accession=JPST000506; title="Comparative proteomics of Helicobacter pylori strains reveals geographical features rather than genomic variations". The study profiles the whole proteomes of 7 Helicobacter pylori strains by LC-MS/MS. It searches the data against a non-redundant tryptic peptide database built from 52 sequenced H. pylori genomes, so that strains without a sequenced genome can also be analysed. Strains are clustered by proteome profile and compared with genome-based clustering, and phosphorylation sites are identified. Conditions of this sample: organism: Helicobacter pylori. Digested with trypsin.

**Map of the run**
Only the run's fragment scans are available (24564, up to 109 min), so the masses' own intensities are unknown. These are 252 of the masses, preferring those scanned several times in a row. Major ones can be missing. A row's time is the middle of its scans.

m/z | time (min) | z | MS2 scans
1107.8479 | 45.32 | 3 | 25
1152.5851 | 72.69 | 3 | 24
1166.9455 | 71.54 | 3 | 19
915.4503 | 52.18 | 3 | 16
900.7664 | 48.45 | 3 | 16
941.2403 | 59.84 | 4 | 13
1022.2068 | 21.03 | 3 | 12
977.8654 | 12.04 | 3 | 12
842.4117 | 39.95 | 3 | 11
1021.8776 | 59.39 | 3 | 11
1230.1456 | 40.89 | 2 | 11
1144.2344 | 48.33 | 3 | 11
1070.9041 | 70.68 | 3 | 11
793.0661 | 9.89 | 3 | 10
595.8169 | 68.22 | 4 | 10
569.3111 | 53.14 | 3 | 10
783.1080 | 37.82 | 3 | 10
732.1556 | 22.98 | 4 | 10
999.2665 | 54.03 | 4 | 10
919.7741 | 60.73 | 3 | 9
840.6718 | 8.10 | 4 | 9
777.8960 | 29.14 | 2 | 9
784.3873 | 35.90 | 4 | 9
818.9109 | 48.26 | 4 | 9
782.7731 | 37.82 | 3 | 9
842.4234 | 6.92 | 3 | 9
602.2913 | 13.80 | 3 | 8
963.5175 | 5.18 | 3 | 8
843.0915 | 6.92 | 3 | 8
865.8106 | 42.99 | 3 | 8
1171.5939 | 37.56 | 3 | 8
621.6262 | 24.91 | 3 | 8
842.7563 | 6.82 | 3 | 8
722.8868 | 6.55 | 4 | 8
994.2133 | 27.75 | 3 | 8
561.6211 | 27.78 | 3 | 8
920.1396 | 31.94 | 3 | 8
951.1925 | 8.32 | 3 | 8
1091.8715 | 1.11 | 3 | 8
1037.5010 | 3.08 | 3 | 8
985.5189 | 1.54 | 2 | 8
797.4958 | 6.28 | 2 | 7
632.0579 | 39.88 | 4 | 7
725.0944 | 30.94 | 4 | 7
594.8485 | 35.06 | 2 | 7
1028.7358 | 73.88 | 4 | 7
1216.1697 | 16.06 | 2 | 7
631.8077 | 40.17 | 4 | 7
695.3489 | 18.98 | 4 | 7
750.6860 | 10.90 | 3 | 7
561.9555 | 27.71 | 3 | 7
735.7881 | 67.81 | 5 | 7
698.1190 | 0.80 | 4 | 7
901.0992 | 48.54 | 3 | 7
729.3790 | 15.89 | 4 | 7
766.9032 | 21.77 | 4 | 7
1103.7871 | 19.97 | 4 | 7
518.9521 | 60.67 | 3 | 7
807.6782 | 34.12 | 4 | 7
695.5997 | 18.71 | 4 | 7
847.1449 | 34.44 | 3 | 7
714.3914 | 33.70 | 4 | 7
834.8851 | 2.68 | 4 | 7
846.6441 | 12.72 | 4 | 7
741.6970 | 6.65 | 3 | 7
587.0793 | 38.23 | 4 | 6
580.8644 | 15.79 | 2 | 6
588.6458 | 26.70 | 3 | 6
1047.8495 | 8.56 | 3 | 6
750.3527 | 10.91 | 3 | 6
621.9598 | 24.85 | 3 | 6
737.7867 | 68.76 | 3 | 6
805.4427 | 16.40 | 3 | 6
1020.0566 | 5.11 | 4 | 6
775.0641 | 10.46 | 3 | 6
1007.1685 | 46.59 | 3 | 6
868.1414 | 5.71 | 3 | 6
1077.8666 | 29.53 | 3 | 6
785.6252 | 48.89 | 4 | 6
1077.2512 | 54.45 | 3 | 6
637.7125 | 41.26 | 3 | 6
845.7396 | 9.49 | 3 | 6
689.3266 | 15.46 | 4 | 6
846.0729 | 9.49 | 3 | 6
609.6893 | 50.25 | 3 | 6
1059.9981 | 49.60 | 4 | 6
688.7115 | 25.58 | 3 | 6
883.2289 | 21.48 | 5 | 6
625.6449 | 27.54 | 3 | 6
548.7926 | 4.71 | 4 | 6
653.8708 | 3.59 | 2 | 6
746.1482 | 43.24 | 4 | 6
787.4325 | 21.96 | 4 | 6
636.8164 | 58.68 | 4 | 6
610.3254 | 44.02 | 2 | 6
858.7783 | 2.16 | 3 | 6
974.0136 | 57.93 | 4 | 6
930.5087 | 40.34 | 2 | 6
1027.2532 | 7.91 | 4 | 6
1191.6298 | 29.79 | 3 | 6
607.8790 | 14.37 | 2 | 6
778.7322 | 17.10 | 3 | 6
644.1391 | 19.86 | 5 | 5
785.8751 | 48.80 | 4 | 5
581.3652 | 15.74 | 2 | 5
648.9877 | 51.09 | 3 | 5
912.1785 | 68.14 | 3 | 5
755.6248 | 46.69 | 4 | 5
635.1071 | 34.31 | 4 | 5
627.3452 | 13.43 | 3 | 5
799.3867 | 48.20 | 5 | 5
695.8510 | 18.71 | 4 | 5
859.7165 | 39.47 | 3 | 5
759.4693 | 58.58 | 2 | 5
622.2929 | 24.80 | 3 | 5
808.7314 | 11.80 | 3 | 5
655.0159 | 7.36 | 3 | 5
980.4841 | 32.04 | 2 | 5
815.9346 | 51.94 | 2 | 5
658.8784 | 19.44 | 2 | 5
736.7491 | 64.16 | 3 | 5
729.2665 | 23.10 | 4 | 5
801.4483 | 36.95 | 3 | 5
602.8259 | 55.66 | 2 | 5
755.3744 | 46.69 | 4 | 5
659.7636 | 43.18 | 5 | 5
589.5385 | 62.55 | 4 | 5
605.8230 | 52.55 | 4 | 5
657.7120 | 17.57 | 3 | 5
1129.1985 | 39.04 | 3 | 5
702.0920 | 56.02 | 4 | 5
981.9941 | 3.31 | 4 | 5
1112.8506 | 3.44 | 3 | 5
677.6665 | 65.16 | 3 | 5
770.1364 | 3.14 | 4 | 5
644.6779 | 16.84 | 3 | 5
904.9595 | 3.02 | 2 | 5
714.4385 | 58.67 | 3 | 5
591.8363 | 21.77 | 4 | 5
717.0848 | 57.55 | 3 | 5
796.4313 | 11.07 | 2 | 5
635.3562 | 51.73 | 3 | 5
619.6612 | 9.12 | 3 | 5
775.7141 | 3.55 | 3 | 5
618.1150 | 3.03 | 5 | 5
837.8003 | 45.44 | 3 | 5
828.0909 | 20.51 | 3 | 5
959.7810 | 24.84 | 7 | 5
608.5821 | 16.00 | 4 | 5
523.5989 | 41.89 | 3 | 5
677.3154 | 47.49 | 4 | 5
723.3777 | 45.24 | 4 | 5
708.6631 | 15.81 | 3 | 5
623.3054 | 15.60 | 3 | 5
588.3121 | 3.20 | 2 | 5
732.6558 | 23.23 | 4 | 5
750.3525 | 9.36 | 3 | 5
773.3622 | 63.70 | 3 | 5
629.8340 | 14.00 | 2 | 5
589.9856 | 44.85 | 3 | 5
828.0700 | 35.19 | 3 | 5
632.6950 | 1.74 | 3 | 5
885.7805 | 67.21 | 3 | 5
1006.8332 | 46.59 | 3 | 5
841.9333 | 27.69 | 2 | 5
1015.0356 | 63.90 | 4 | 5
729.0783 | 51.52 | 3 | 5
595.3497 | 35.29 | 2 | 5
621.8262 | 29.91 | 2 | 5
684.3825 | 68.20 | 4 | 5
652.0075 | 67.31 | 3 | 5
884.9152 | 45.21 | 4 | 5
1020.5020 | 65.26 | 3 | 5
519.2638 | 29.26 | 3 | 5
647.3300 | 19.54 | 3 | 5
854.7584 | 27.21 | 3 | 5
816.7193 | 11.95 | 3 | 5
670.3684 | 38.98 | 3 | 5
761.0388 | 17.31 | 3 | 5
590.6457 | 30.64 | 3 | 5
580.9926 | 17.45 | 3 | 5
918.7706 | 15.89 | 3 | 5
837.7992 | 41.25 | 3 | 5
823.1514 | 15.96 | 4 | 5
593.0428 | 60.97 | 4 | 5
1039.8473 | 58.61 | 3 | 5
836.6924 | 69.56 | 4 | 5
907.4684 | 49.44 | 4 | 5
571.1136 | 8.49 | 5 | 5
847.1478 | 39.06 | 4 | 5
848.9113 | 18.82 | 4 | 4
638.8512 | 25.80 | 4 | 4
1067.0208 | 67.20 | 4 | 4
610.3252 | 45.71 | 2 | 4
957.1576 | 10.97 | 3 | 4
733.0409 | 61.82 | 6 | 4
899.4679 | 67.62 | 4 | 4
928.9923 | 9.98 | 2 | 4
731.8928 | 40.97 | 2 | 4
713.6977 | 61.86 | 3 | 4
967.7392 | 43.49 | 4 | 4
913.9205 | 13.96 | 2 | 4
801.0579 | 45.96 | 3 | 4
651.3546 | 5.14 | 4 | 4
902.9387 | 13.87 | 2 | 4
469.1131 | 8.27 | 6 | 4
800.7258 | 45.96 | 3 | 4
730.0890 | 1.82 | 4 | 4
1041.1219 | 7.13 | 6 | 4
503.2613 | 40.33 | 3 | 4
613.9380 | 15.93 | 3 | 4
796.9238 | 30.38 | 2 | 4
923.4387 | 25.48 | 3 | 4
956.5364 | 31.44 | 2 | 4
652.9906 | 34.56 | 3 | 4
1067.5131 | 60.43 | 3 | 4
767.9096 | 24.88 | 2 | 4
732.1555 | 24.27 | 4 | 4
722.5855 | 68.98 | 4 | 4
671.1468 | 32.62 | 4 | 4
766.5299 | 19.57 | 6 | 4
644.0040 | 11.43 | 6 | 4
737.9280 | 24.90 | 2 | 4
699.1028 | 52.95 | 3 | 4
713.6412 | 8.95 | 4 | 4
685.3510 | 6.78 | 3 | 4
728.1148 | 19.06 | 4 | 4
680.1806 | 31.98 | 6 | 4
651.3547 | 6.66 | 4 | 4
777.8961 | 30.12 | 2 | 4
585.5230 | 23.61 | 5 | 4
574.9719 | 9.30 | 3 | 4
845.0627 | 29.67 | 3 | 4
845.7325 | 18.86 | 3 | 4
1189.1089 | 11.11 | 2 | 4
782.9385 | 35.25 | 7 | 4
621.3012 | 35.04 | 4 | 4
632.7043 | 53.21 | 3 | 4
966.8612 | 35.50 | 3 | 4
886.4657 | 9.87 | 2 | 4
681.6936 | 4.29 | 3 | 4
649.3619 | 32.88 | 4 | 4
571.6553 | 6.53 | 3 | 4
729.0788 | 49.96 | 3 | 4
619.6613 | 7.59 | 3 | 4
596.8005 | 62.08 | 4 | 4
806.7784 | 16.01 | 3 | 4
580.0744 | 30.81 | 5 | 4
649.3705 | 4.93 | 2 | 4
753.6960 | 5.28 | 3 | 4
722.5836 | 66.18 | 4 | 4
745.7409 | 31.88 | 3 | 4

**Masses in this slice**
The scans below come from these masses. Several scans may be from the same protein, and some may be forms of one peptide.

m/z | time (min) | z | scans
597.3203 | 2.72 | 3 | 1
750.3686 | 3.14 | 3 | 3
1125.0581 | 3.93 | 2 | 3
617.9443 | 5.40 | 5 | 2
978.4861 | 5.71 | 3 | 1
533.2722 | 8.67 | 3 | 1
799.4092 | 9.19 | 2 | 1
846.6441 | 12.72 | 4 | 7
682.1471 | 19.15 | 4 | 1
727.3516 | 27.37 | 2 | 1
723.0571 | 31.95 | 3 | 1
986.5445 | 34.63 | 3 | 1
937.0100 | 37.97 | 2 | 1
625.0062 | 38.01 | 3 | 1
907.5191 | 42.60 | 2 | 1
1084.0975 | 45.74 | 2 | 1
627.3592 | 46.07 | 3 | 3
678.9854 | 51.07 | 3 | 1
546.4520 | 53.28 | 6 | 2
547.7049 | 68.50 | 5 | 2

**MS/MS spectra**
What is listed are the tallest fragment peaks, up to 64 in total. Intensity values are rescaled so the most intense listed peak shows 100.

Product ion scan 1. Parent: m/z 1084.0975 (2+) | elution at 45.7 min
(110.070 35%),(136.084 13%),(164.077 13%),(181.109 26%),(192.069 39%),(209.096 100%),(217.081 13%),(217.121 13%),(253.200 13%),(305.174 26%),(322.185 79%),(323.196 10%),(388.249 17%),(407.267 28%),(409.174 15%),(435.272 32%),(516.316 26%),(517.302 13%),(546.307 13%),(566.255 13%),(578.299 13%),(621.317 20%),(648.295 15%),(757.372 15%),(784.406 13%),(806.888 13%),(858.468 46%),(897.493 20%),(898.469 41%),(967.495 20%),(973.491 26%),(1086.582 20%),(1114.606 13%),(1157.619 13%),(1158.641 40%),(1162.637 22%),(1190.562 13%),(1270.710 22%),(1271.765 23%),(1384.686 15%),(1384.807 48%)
Peak annotations:
| m/z | ion |
|---|---|
| 516.316 | y4 |
| 858.468 | y7 |
| 973.491 | y8 |
| 1086.582 | y9 |
| 1157.619 | y10 |
| 1270.710 | y11 |
| 322.185 | b3 |
| 435.272 | b4 |
| 784.406 | b7 |
| 897.493 | b8 |
| 546.307 | b5-18 |
| 181.109 | a2 |
| 110.070 | imm. H |
Putative peptide: AHILEGYLIALDNIDEIVR [firm]
Protein: DNA gyrase subunit A (gyrA, A0A6S6PDX9)

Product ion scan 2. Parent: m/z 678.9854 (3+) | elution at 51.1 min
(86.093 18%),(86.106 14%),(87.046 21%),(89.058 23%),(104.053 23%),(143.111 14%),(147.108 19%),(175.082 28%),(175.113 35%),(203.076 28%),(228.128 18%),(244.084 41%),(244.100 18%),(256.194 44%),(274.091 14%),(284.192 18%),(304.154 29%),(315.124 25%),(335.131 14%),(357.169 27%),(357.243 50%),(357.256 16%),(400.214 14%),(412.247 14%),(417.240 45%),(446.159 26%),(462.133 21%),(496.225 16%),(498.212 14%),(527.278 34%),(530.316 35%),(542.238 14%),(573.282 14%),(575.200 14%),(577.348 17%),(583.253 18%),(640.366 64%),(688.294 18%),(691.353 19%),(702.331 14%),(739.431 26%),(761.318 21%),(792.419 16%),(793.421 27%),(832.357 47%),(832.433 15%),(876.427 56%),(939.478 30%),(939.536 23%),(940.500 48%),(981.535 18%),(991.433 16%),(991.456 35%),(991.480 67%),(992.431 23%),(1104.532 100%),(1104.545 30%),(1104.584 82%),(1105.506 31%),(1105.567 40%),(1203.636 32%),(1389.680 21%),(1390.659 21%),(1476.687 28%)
Peak annotations: nothing assigned
Putative peptide: unidentified

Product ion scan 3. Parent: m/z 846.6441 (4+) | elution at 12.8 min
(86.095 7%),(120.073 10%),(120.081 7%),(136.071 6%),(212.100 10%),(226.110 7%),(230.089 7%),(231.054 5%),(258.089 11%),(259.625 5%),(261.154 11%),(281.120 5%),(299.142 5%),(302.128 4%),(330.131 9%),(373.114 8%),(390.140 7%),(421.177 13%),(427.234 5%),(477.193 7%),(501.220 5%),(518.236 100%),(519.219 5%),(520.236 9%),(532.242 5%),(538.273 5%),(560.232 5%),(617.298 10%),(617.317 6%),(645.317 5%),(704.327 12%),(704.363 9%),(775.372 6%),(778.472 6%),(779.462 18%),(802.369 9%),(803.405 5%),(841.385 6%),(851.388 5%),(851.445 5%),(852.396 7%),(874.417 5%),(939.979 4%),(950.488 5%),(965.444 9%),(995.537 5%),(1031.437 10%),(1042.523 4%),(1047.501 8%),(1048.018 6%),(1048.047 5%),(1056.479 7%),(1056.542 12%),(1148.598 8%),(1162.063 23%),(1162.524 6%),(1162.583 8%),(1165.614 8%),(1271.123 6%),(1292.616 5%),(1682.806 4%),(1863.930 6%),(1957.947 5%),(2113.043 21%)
Peak annotations:
| m/z | ion |
|---|---|
| 518.236 | y4 |
| 259.625 | y4^2+ |
| 704.327 | y6 |
| 803.405 | y7 |
| 1047.501 | y9 |
| 841.385 | b14^2+ |
| 501.220 | y4-17 |
| 421.177 | int VSM(ox)S |
| 86.095 | imm. L/I |
Putative peptide: RTEIQESYESIDTEDLIANEPM(ox)VVSM(ox)SHK [tentative]
Protein: a variant or close relative of DNA gyrase subunit A (gyrA, A0A6S6PDX9), if the peptide is right

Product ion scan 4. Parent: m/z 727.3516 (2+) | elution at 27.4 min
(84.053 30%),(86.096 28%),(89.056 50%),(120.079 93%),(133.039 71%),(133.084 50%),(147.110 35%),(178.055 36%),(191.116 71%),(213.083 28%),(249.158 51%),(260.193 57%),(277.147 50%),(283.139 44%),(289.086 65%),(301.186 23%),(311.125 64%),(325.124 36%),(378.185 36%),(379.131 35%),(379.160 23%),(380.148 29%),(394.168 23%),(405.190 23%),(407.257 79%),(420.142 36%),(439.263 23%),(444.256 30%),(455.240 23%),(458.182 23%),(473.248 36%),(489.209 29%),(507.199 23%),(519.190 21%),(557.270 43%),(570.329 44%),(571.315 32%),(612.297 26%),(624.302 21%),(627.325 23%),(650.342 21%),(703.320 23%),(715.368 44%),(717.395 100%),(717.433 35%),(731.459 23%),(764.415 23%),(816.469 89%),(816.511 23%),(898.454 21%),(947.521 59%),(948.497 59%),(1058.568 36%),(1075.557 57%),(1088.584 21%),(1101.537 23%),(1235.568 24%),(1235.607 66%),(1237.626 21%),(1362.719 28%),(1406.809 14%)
Peak annotations:
| m/z | ion |
|---|---|
| 147.110 | y1 |
| 260.193 | y2 |
| 570.329 | y4 |
| 717.395 | y5 |
| 816.469 | y6 |
| 947.521 | y7 |
| 1075.557 | y8 |
| 1235.607 | y9 |
| 507.199 | b4 |
| 191.116 | a2 |
| 378.185 | int MVF |
| 86.096 | imm. L/I |
| 120.079 | imm. F |
Putative peptide: AFC(cam)QMVFYFLK [firm]
Protein: site-specific DNA-methyltransferase (adenine-specific) (RGC53_01915, A0AAW8XEM9)

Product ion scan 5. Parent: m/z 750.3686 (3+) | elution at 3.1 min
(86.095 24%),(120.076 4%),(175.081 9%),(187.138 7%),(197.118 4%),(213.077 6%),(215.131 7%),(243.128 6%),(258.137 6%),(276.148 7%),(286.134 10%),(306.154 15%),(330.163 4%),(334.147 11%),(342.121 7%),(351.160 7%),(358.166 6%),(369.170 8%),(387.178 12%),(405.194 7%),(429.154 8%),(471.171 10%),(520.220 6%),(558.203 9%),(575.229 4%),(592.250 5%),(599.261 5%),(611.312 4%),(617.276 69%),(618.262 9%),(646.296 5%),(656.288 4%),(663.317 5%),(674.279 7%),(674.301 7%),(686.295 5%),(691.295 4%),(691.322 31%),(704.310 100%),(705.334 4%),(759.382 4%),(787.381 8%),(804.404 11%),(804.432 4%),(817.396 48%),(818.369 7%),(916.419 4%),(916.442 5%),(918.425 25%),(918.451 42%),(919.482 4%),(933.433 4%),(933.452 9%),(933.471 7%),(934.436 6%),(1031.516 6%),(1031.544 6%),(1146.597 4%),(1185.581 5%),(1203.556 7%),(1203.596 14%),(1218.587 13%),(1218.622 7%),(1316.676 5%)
Peak annotations:
| m/z | ion |
|---|---|
| 405.194 | y3 |
| 520.220 | y4 |
| 617.276 | y5 |
| 704.310 | y6 |
| 817.396 | y7 |
| 918.451 | y8 |
| 1031.516 | y9 |
| 1203.556 | y11 |
| 1316.676 | y12 |
| 592.250 | b5 |
| 691.322 | b6 |
| 804.404 | b7 |
| 933.452 | b8 |
| 1218.587 | b11 |
| 599.261 | y5-18 |
| 686.295 | y6-18 |
| 1185.581 | y11-18 |
| 575.229 | b5-17 |
| 674.301 | b6-17 |
| 787.381 | b7-17 |
| 916.419 | b8-17 |
| 471.171 | int PDEE |
| 86.095 | imm. L/I |
Putative peptide: FWGSNVIEIGDLTISPDEEK [firm]
Protein: Chemotaxis protein CheY (AA973_01960, A0A1A9HAR0)

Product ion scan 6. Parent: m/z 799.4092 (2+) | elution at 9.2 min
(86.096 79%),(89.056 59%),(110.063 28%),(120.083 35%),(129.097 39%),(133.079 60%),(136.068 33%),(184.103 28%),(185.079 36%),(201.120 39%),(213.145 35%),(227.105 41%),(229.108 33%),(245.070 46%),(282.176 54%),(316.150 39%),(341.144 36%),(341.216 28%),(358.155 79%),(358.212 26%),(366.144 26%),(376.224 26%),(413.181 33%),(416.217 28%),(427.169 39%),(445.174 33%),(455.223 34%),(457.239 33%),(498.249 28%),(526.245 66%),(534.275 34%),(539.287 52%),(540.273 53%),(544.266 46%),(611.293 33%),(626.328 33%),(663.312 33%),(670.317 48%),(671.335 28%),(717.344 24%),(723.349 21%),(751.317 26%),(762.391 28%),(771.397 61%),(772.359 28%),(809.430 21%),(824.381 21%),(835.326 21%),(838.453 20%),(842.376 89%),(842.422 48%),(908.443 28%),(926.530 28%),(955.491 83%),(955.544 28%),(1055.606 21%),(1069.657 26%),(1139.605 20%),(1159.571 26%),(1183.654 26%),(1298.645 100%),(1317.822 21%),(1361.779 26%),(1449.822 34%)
Peak annotations:
| m/z | ion |
|---|---|
| 376.224 | y4 |
| 539.287 | y5 |
| 670.317 | y6 |
| 842.422 | y8 |
| 955.491 | y9 |
| 1298.645 | y12 |
| 544.266 | b5 |
| 358.212 | y4-18 |
| 526.245 | b5-18 |
| 86.096 | imm. L/I |
Putative peptide: VSLDEVIATMYATGK [firm]
Protein: L-serine dehydratase (sdaA, P56072)

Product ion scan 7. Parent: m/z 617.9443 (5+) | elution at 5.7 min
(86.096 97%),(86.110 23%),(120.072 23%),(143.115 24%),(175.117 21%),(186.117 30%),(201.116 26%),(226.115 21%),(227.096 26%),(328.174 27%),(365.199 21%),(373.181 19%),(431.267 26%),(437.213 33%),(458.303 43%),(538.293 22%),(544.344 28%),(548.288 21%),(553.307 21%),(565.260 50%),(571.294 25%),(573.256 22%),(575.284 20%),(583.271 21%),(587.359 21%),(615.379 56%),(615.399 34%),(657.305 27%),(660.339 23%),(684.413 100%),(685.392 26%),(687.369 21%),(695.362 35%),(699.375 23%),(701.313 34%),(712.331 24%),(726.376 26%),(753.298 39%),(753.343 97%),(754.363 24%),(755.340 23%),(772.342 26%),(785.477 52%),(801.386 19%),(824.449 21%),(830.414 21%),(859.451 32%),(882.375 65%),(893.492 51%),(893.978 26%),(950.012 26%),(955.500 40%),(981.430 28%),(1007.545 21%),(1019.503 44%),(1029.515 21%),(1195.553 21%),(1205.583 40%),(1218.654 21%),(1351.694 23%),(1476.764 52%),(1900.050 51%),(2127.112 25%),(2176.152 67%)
Peak annotations:
| m/z | ion |
|---|---|
| 175.117 | y1 |
| 458.303 | y4 |
| 587.359 | y5 |
| 684.413 | y6 |
| 699.375 | b6 |
| 548.288 | b14^3+ |
| 2176.152 | b19 |
| 687.369 | b12-17^2+ |
| 86.096 | imm. L/I |
Putative peptide: KEQEAILHLVQTHDLVTYGLIPELIGR [good]
Protein: ATP-dependent Clp protease ATP-binding subunit ClpX (clpX, Q9ZJL8)

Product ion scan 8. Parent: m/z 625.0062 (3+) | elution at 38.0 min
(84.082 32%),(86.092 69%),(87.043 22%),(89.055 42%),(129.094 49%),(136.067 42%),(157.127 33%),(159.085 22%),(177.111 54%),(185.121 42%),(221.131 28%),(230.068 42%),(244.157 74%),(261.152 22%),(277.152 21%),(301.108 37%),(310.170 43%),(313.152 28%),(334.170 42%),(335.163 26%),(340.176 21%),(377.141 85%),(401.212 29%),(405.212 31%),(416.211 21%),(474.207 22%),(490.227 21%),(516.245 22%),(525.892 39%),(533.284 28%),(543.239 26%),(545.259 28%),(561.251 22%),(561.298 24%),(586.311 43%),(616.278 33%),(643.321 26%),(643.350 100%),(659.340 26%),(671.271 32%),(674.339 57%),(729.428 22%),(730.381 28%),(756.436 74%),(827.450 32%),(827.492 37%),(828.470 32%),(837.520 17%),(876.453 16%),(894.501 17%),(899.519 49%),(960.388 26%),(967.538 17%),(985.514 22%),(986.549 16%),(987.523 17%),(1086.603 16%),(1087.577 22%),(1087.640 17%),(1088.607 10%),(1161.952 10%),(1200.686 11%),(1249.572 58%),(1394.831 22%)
Peak annotations:
| m/z | ion |
|---|---|
| 310.170 | y2 |
| 586.311 | y4 |
| 643.350 | y5 |
| 756.436 | y6 |
| 827.450 | y7 |
| 985.514 | y9 |
| 1086.603 | y10 |
| 674.339 | b6 |
| 967.538 | y9-18 |
Putative peptide: AINDFLLTSAAIGYLYK [good]
Protein: L-serine dehydratase (sdaA, P56072)

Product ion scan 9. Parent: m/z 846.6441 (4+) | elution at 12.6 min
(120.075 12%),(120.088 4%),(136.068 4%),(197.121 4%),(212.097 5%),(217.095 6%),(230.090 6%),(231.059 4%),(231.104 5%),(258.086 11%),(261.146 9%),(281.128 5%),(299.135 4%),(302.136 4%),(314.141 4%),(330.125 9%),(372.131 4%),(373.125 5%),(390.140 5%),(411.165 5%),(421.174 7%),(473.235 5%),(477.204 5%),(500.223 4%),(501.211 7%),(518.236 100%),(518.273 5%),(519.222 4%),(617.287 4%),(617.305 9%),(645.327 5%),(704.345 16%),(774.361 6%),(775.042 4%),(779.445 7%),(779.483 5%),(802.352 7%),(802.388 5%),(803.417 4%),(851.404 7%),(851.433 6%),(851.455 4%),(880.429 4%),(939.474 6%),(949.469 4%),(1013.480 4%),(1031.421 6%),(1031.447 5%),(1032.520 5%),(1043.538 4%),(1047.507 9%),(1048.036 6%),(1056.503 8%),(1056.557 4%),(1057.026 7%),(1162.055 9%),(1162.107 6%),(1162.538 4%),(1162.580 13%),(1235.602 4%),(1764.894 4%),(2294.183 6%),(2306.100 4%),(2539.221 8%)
Peak annotations:
| m/z | ion |
|---|---|
| 518.236 | y4 |
| 704.345 | y6 |
| 803.417 | y7 |
| 1047.507 | y9 |
| 500.223 | y4-18 |
| 501.211 | y4-17 |
| 372.131 | int M(ox)SH |
| 421.174 | int VSM(ox)S |
Putative peptide: RTEIQESYESIDTEDLIANEPM(ox)VVSM(ox)SHK [tentative]
Protein: a variant or close relative of DNA gyrase subunit A (gyrA, A0A6S6PDX9), if the peptide is right

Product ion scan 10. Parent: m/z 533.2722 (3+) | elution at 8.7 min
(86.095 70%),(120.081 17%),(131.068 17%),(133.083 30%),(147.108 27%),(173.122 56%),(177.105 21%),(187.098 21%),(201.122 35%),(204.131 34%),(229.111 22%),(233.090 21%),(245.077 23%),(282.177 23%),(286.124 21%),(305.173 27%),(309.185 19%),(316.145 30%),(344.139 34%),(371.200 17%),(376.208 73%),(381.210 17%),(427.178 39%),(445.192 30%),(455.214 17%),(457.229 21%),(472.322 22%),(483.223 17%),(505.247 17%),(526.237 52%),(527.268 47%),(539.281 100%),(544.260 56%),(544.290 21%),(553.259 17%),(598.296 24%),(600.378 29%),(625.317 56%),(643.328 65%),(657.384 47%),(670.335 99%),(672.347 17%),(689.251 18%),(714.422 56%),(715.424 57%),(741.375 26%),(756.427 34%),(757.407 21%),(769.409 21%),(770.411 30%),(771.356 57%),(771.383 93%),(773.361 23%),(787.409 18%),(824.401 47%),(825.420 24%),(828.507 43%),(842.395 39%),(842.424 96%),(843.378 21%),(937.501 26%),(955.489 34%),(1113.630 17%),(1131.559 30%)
The same neutral mass as scan 6, in a different charge state. Recurring here: scan 6's b5, y5 and y9.
Peak annotations:
| m/z | ion |
|---|---|
| 204.131 | y2 |
| 539.281 | y5 |
| 670.335 | y6 |
| 771.383 | y7 |
| 842.395 | y8 |
| 955.489 | y9 |
| 544.260 | b5 |
| 643.328 | b6 |
| 756.427 | b7 |
| 824.401 | y8-18 |
| 741.375 | y14-17^2+ |
| 282.177 | b3-18 |
| 625.317 | b6-18 |
| 527.268 | p-18^3+ |
| 445.192 | int SLDE |
| 457.229 | int LDEV |
| 86.095 | imm. L/I |
Putative peptide: VSLDEVIATMYATGK [firm]
Protein: L-serine dehydratase (sdaA, P56072)

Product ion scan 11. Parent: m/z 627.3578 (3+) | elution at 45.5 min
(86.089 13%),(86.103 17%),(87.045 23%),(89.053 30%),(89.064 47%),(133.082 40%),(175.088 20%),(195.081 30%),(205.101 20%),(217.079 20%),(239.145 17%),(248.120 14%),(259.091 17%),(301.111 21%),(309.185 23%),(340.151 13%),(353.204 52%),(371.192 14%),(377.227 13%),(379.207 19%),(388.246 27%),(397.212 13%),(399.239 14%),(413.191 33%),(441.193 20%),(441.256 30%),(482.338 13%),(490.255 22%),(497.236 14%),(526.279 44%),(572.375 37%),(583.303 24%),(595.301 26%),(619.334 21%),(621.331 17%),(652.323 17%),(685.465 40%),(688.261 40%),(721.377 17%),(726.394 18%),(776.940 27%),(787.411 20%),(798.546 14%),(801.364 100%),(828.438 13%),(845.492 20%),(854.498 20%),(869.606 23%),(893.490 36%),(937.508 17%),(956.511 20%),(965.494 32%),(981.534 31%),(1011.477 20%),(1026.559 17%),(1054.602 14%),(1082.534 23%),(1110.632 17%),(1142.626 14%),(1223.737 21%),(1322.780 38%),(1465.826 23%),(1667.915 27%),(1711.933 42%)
Peak annotations:
| m/z | ion |
|---|---|
| 572.375 | y5 |
| 685.465 | y6 |
| 798.546 | y7 |
| 688.261 | b6 |
| 801.364 | b7 |
| 1011.477 | b9 |
| 1082.534 | b10 |
| 497.236 | b9-18^2+ |
Putative peptide: SGSH(cam)FDLPIALLIALQK [speculative] or (cam)-SGSHFDLPIALLIALQK [speculative]
Protein: YifB family Mg chelatase-like AAA ATPase (RGC53_02545, A0AAW8XEB4), if the peptide is right

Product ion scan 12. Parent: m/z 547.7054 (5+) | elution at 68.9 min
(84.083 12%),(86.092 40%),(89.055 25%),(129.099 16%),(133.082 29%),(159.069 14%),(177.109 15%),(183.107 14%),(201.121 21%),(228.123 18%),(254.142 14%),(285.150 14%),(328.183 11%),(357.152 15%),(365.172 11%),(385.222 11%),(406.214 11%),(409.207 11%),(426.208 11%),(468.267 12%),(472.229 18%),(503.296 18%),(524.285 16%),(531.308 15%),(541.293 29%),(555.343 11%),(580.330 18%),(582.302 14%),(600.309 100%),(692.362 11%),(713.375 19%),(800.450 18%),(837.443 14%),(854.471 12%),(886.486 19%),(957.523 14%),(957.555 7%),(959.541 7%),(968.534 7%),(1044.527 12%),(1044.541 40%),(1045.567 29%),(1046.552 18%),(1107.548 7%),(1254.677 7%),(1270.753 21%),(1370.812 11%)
Peak annotations:
| m/z | ion |
|---|---|
| 406.214 | y3 |
| 600.309 | y5 |
| 886.486 | y8 |
| 957.523 | y9 |
| 1044.541 | y10 |
| 541.293 | b5 |
| 328.183 | int DLV |
Putative peptide: EALNIAQNLGLDLVLISASAKPPVC(cam)K [tentative]
Protein: a variant or close relative of Translation initiation factor IF-3 (infC, P55973), if the peptide is right

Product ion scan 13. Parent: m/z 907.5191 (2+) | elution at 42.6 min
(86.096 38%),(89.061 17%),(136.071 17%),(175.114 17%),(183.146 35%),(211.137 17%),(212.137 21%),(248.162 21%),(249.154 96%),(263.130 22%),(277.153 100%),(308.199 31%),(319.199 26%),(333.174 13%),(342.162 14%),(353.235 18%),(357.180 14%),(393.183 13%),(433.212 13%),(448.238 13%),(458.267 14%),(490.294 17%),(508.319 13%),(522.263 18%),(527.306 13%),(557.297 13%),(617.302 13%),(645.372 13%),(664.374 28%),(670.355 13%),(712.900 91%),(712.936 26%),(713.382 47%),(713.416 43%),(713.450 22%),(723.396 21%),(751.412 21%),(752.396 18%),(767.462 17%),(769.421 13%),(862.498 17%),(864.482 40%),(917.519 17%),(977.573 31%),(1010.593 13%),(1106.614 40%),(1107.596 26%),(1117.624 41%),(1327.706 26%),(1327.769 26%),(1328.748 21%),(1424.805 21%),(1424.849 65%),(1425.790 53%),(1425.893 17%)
Peak annotations:
| m/z | ion |
|---|---|
| 248.162 | y2 |
| 319.199 | y3 |
| 448.238 | y4 |
| 1117.624 | y10 |
| 1327.769 | y12 |
| 664.374 | y12^2+ |
| 1424.805 | y13 |
| 712.900 | y13^2+ |
| 277.153 | b2 |
| 308.199 | int LPP |
| 357.180 | int LNE |
| 508.319 | int PPLSL |
| 86.096 | imm. L/I |
Putative peptide: YILPPLSLNEILEATK [good]
Protein: YifB family Mg chelatase-like AAA ATPase (RGC53_02545, A0AAW8XEB4)

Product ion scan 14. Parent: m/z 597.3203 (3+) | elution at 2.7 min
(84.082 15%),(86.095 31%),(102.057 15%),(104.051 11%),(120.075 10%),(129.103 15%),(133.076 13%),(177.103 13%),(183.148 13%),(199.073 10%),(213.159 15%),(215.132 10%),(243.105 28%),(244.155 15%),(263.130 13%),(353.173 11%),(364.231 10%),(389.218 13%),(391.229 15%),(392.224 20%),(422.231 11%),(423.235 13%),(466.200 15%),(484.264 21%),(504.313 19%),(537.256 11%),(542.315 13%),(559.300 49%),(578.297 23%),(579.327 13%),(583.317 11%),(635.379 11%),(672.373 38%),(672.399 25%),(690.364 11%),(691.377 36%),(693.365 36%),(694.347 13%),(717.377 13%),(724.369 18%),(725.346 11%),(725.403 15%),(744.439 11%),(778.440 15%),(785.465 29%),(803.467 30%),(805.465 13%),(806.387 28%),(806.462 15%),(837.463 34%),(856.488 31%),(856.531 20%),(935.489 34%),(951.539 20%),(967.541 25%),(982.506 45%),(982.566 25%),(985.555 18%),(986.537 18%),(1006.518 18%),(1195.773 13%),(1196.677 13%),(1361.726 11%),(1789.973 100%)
Peak annotations: nothing assigned
Putative peptide: none found

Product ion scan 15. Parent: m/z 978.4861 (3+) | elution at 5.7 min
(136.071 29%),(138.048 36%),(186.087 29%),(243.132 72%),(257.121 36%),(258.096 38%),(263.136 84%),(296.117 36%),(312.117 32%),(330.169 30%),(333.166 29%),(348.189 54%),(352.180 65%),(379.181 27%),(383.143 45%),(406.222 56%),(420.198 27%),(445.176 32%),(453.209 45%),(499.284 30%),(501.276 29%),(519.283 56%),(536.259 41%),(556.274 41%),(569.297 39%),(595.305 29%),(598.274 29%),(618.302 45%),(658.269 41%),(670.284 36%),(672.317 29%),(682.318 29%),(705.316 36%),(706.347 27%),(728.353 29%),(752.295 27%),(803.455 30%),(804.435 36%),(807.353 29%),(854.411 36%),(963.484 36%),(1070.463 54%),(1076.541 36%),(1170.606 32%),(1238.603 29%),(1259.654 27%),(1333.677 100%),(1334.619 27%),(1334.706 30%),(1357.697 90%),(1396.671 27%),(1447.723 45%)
Peak annotations:
| m/z | ion |
|---|---|
| 406.222 | y4 |
| 803.455 | y8 |
| 963.484 | y9 |
| 1333.677 | y12 |
| 1447.723 | y13 |
| 243.132 | b2 |
| 705.316 | b6-18 |
Putative peptide: IEYETSFLFVGAQNPC(cam)LC(cam)GNLLSATK via the M+1 peak [tentative]
Protein: YifB family Mg chelatase-like AAA ATPase (RGC53_02545, A0AAW8XEB4), if the peptide is right

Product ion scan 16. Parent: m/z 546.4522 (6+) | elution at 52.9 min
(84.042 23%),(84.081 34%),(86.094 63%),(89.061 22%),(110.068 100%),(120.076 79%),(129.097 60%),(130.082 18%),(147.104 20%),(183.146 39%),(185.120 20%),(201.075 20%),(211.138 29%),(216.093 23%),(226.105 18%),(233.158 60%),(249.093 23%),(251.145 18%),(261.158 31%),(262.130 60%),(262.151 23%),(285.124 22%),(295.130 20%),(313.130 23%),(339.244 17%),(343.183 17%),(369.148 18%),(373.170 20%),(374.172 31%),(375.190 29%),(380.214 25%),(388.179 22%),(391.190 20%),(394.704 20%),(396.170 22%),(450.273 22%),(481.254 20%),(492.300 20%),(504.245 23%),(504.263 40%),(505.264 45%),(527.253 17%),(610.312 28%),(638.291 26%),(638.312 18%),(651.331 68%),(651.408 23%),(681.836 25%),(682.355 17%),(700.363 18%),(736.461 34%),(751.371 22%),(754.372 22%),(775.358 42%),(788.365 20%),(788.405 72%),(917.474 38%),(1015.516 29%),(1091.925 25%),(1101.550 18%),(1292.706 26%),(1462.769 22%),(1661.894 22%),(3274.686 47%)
Peak annotations:
| m/z | ion |
|---|---|
| 504.263 | y4 |
| 651.331 | y5 |
| 394.704 | y6^2+ |
| 1015.516 | y8 |
| 681.836 | y11^2+ |
| 1661.894 | b16 |
| 373.170 | y3-18 |
| 183.146 | a2 |
| 504.245 | int EFVQ |
| 84.081 | imm. K-17 |
| 86.094 | imm. L/I |
Putative peptide: PLKPSQIFIGSDHAGLHLAEFVQHFLEDK [good]
Protein: Ribose 5-phosphate isomerase B (rpiB, A0AAE7AQV7)

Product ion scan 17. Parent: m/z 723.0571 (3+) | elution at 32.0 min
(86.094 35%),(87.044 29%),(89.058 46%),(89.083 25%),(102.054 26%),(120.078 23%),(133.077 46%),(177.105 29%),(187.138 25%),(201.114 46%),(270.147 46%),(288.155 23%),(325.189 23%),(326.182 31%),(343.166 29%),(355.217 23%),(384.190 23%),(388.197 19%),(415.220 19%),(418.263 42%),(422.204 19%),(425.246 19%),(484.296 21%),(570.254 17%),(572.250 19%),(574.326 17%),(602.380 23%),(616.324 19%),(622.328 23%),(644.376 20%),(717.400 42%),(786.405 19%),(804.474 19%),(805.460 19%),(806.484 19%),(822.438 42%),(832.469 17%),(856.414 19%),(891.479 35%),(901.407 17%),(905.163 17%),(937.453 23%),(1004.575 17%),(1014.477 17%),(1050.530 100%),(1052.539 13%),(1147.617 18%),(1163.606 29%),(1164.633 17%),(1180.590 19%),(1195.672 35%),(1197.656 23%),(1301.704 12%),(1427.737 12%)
Peak annotations:
| m/z | ion |
|---|---|
| 418.263 | y4 |
| 602.380 | y6 |
| 717.400 | y7 |
| 891.479 | y9 |
| 1004.575 | y10 |
| 343.166 | b3 |
| 1050.530 | b10 |
| 1163.606 | b11 |
| 270.147 | int LSS-18 |
| 288.155 | int LSS |
| 86.094 | imm. L/I |
| 102.054 | imm. E |
Putative peptide: DLNLSGHIAEILSSN(deam)AISALK [fair]
Protein: tRNA hydroxylation protein P (trhP, P56113), if the peptide is right

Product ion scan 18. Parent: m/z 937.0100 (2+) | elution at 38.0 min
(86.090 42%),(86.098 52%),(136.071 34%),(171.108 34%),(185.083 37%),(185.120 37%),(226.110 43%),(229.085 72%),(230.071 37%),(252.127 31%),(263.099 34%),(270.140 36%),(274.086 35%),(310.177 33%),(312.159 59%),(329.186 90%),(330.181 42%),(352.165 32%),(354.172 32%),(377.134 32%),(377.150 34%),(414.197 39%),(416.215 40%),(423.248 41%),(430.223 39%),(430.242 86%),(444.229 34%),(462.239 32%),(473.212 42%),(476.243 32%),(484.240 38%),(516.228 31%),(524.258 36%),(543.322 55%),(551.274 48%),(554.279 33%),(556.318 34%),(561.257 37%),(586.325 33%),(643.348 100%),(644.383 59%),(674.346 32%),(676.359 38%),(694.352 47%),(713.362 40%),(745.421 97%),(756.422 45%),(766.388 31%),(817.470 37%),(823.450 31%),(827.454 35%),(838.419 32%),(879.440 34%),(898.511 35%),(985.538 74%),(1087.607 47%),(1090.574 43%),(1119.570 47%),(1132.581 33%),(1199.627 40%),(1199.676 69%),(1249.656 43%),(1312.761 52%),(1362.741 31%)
The same neutral mass as scan 8, in a different charge state and at about the same time. Shared peaks include scan 8's b6, y2, y4, y5, y6 and y7.
Peak annotations:
| m/z | ion |
|---|---|
| 310.177 | y2 |
| 586.325 | y4 |
| 643.348 | y5 |
| 756.422 | y6 |
| 827.454 | y7 |
| 898.511 | y8 |
| 985.538 | y9 |
| 1199.676 | y11 |
| 1312.761 | y12 |
| 414.197 | b4 |
| 561.257 | b5 |
| 674.346 | b6 |
| 86.098 | imm. L/I |
Putative peptide: AINDFLLTSAAIGYLYK [firm]
Protein: L-serine dehydratase (sdaA, P56072)

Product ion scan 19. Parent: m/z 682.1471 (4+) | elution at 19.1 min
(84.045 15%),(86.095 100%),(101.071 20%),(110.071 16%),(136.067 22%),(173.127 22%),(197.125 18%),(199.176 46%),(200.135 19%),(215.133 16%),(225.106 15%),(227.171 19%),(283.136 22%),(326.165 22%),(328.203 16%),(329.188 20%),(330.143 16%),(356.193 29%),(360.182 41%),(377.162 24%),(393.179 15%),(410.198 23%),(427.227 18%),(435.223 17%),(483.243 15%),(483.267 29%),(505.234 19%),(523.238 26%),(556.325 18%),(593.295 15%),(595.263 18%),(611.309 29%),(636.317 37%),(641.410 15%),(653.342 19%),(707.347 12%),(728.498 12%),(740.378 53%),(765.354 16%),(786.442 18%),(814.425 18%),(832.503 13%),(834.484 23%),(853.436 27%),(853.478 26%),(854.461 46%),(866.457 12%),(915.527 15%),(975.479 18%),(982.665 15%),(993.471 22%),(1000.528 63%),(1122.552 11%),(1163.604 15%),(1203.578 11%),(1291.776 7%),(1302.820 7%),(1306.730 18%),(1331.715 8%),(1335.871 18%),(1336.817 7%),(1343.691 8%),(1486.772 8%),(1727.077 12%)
Peak annotations:
| m/z | ion |
|---|---|
| 483.267 | y4 |
| 740.378 | y6 |
| 853.436 | y7 |
| 427.227 | y7^2+ |
| 1000.528 | y8 |
| 1163.604 | y9 |
| 1306.730 | y22^2+ |
| 1335.871 | b12 |
| 329.188 | y3-17 |
| 1486.772 | y12-17 |
| 356.193 | int LQN |
| 84.045 | imm. E-18 |
| 86.095 | imm. L/I |
| 101.071 | imm. Q |
| 110.071 | imm. H |
Putative peptide: ILQNIAKLKSLIINYFIEQHQAK [good]
Protein: site-specific DNA-methyltransferase (adenine-specific) (RGC53_01915, A0AAW8XEM9)

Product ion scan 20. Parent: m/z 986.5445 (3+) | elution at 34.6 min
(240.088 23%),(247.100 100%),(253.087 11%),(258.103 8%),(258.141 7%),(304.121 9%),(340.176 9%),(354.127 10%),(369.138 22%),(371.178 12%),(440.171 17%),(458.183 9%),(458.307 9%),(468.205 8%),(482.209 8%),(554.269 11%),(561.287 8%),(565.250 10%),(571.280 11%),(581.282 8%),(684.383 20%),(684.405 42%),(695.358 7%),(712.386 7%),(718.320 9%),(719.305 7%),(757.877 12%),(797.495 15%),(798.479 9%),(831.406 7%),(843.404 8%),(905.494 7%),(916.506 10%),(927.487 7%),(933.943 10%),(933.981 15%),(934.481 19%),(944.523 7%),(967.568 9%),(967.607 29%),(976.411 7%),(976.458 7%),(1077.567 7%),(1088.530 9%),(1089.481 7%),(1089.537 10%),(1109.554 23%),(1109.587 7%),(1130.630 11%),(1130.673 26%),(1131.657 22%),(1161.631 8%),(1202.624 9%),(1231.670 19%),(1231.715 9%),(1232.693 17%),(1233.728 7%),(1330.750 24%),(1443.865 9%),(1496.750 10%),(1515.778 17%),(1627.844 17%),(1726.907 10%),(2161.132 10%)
Peak annotations:
| m/z | ion |
|---|---|
| 458.307 | y4 |
| 684.405 | y6 |
| 797.495 | y7 |
| 967.607 | y9 |
| 1130.673 | y10 |
| 1231.715 | y11 |
| 1330.750 | y12 |
| 1443.865 | y13 |
| 258.103 | b2 |
| 458.183 | b4 |
| 571.280 | b5 |
| 934.481 | b8 |
| 1161.631 | b10 |
| 757.877 | b13^2+ |
| 1627.844 | b14 |
| 1726.907 | b15 |
| 2161.132 | b19 |
| 369.138 | b3-18 |
| 440.171 | b4-18 |
| 916.506 | b8-18 |
| 1496.750 | b13-18 |
| 905.494 | b16-18^2+ |
Putative peptide: EQEAILHLVQTHDLVTYGLIPELIGR [firm]
Protein: ATP-dependent Clp protease ATP-binding subunit ClpX (clpX, Q9ZJL8)

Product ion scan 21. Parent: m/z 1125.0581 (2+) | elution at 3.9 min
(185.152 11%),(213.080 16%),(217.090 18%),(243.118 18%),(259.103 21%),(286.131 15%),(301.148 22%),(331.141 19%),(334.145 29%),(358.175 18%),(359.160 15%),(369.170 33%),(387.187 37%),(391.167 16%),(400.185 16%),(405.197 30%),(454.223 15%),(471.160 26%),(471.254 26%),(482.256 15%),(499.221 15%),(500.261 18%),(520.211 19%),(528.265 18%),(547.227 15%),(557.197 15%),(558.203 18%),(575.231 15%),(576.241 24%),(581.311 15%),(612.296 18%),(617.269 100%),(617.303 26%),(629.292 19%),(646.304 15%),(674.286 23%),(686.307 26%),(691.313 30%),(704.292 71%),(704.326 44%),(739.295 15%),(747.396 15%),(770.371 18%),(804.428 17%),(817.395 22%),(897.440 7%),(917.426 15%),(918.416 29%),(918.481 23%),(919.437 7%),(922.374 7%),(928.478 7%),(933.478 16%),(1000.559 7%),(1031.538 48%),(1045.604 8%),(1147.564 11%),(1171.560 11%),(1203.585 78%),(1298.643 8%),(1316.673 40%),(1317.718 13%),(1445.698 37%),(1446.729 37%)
The same neutral mass as scan 5, in a different charge state. Recurring here: scan 5's b6, y3, y5, y7, y9 and y12.
Peak annotations:
| m/z | ion |
|---|---|
| 405.197 | y3 |
| 617.269 | y5 |
| 817.395 | y7 |
| 1031.538 | y9 |
| 1203.585 | y11 |
| 1316.673 | y12 |
| 1445.698 | y13 |
| 691.313 | b6 |
| 387.187 | y3-18 |
| 686.307 | y6-18 |
| 1298.643 | y12-18 |
| 575.231 | b5-17 |
| 674.286 | b6-17 |
| 259.103 | int GSN |
| 301.148 | int SNV |
| 331.141 | int WGS |
| 358.175 | int GSNV |
Putative peptide: FWGSNVIEIGDLTISPDEEK [good]
Protein: Chemotaxis protein CheY (AA973_01960, A0A1A9HAR0)

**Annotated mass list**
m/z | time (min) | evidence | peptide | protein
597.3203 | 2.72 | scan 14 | unknown | -
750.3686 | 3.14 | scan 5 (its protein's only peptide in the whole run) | FWGSNVIEIGDLTISPDEEK | Chemotaxis protein CheY (A0A1A9HAR0) (rests on one peptide)
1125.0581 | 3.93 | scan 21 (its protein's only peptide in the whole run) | FWGSNVIEIGDLTISPDEEK | Chemotaxis protein CheY (A0A1A9HAR0) (rests on one peptide)
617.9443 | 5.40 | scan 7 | KEQEAILHLVQTHDLVTYGLIPELIGR | clpX
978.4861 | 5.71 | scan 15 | IEYETSFLFVGAQNPC(cam)LC(cam)GNLLSATK via the M+1 peak (uncertain) | YifB family Mg chelatase-like AAA ATPase (A0AAW8XEB4), if the peptide is right
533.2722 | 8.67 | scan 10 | VSLDEVIATMYATGK | sdaA
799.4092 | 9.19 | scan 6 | VSLDEVIATMYATGK | sdaA
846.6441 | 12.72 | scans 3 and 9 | RTEIQESYESIDTEDLIANEPM(ox)VVSM(ox)SHK (uncertain) | a variant or close relative of gyrA, if the peptide is right
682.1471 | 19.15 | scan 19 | ILQNIAKLKSLIINYFIEQHQAK | site-specific DNA-methyltransferase (adenine-specific) (A0AAW8XEM9)
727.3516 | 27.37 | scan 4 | AFC(cam)QMVFYFLK | site-specific DNA-methyltransferase (adenine-specific) (A0AAW8XEM9)
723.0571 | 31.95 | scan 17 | DLNLSGHIAEILSSN(deam)AISALK (uncertain) | trhP, if the peptide is right
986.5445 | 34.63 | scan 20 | EQEAILHLVQTHDLVTYGLIPELIGR | clpX
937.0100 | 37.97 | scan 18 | AINDFLLTSAAIGYLYK | sdaA
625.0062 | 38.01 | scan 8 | AINDFLLTSAAIGYLYK | sdaA
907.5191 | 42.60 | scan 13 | YILPPLSLNEILEATK | YifB family Mg chelatase-like AAA ATPase (A0AAW8XEB4)
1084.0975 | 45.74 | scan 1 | AHILEGYLIALDNIDEIVR | gyrA
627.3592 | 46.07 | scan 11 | SGSH(cam)FDLPIALLIALQK (only a guess) | YifB family Mg chelatase-like AAA ATPase (A0AAW8XEB4), if the peptide is right
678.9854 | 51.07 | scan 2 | unknown | -
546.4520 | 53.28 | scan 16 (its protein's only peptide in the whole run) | PLKPSQIFIGSDHAGLHLAEFVQHFLEDK | rpiB (rests on one peptide)
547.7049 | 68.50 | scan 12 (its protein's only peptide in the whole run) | EALNIAQNLGLDLVLISASAKPPVC(cam)K (uncertain) | a variant or close relative of infC, if the peptide is right (rests on one peptide)

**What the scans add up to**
- Scans 4 and 19: 2 peptides of site-specific DNA-methyltransferase (adenine-specific) (RGC53_01915, A0AAW8XEM9). These scans cover residues 107-117 and 699-721 of its 1271 residues.
- Scans 6, 8, 10 and 18: 2 peptides of L-serine dehydratase (sdaA, P56072). These scans cover residues 313-329 and 421-435 of its 455 residues.
- Scans 7 and 20: 2 peptides of ATP-dependent Clp protease ATP-binding subunit ClpX (clpX, Q9ZJL8). These scans cover residues 313-339 of its 452 residues.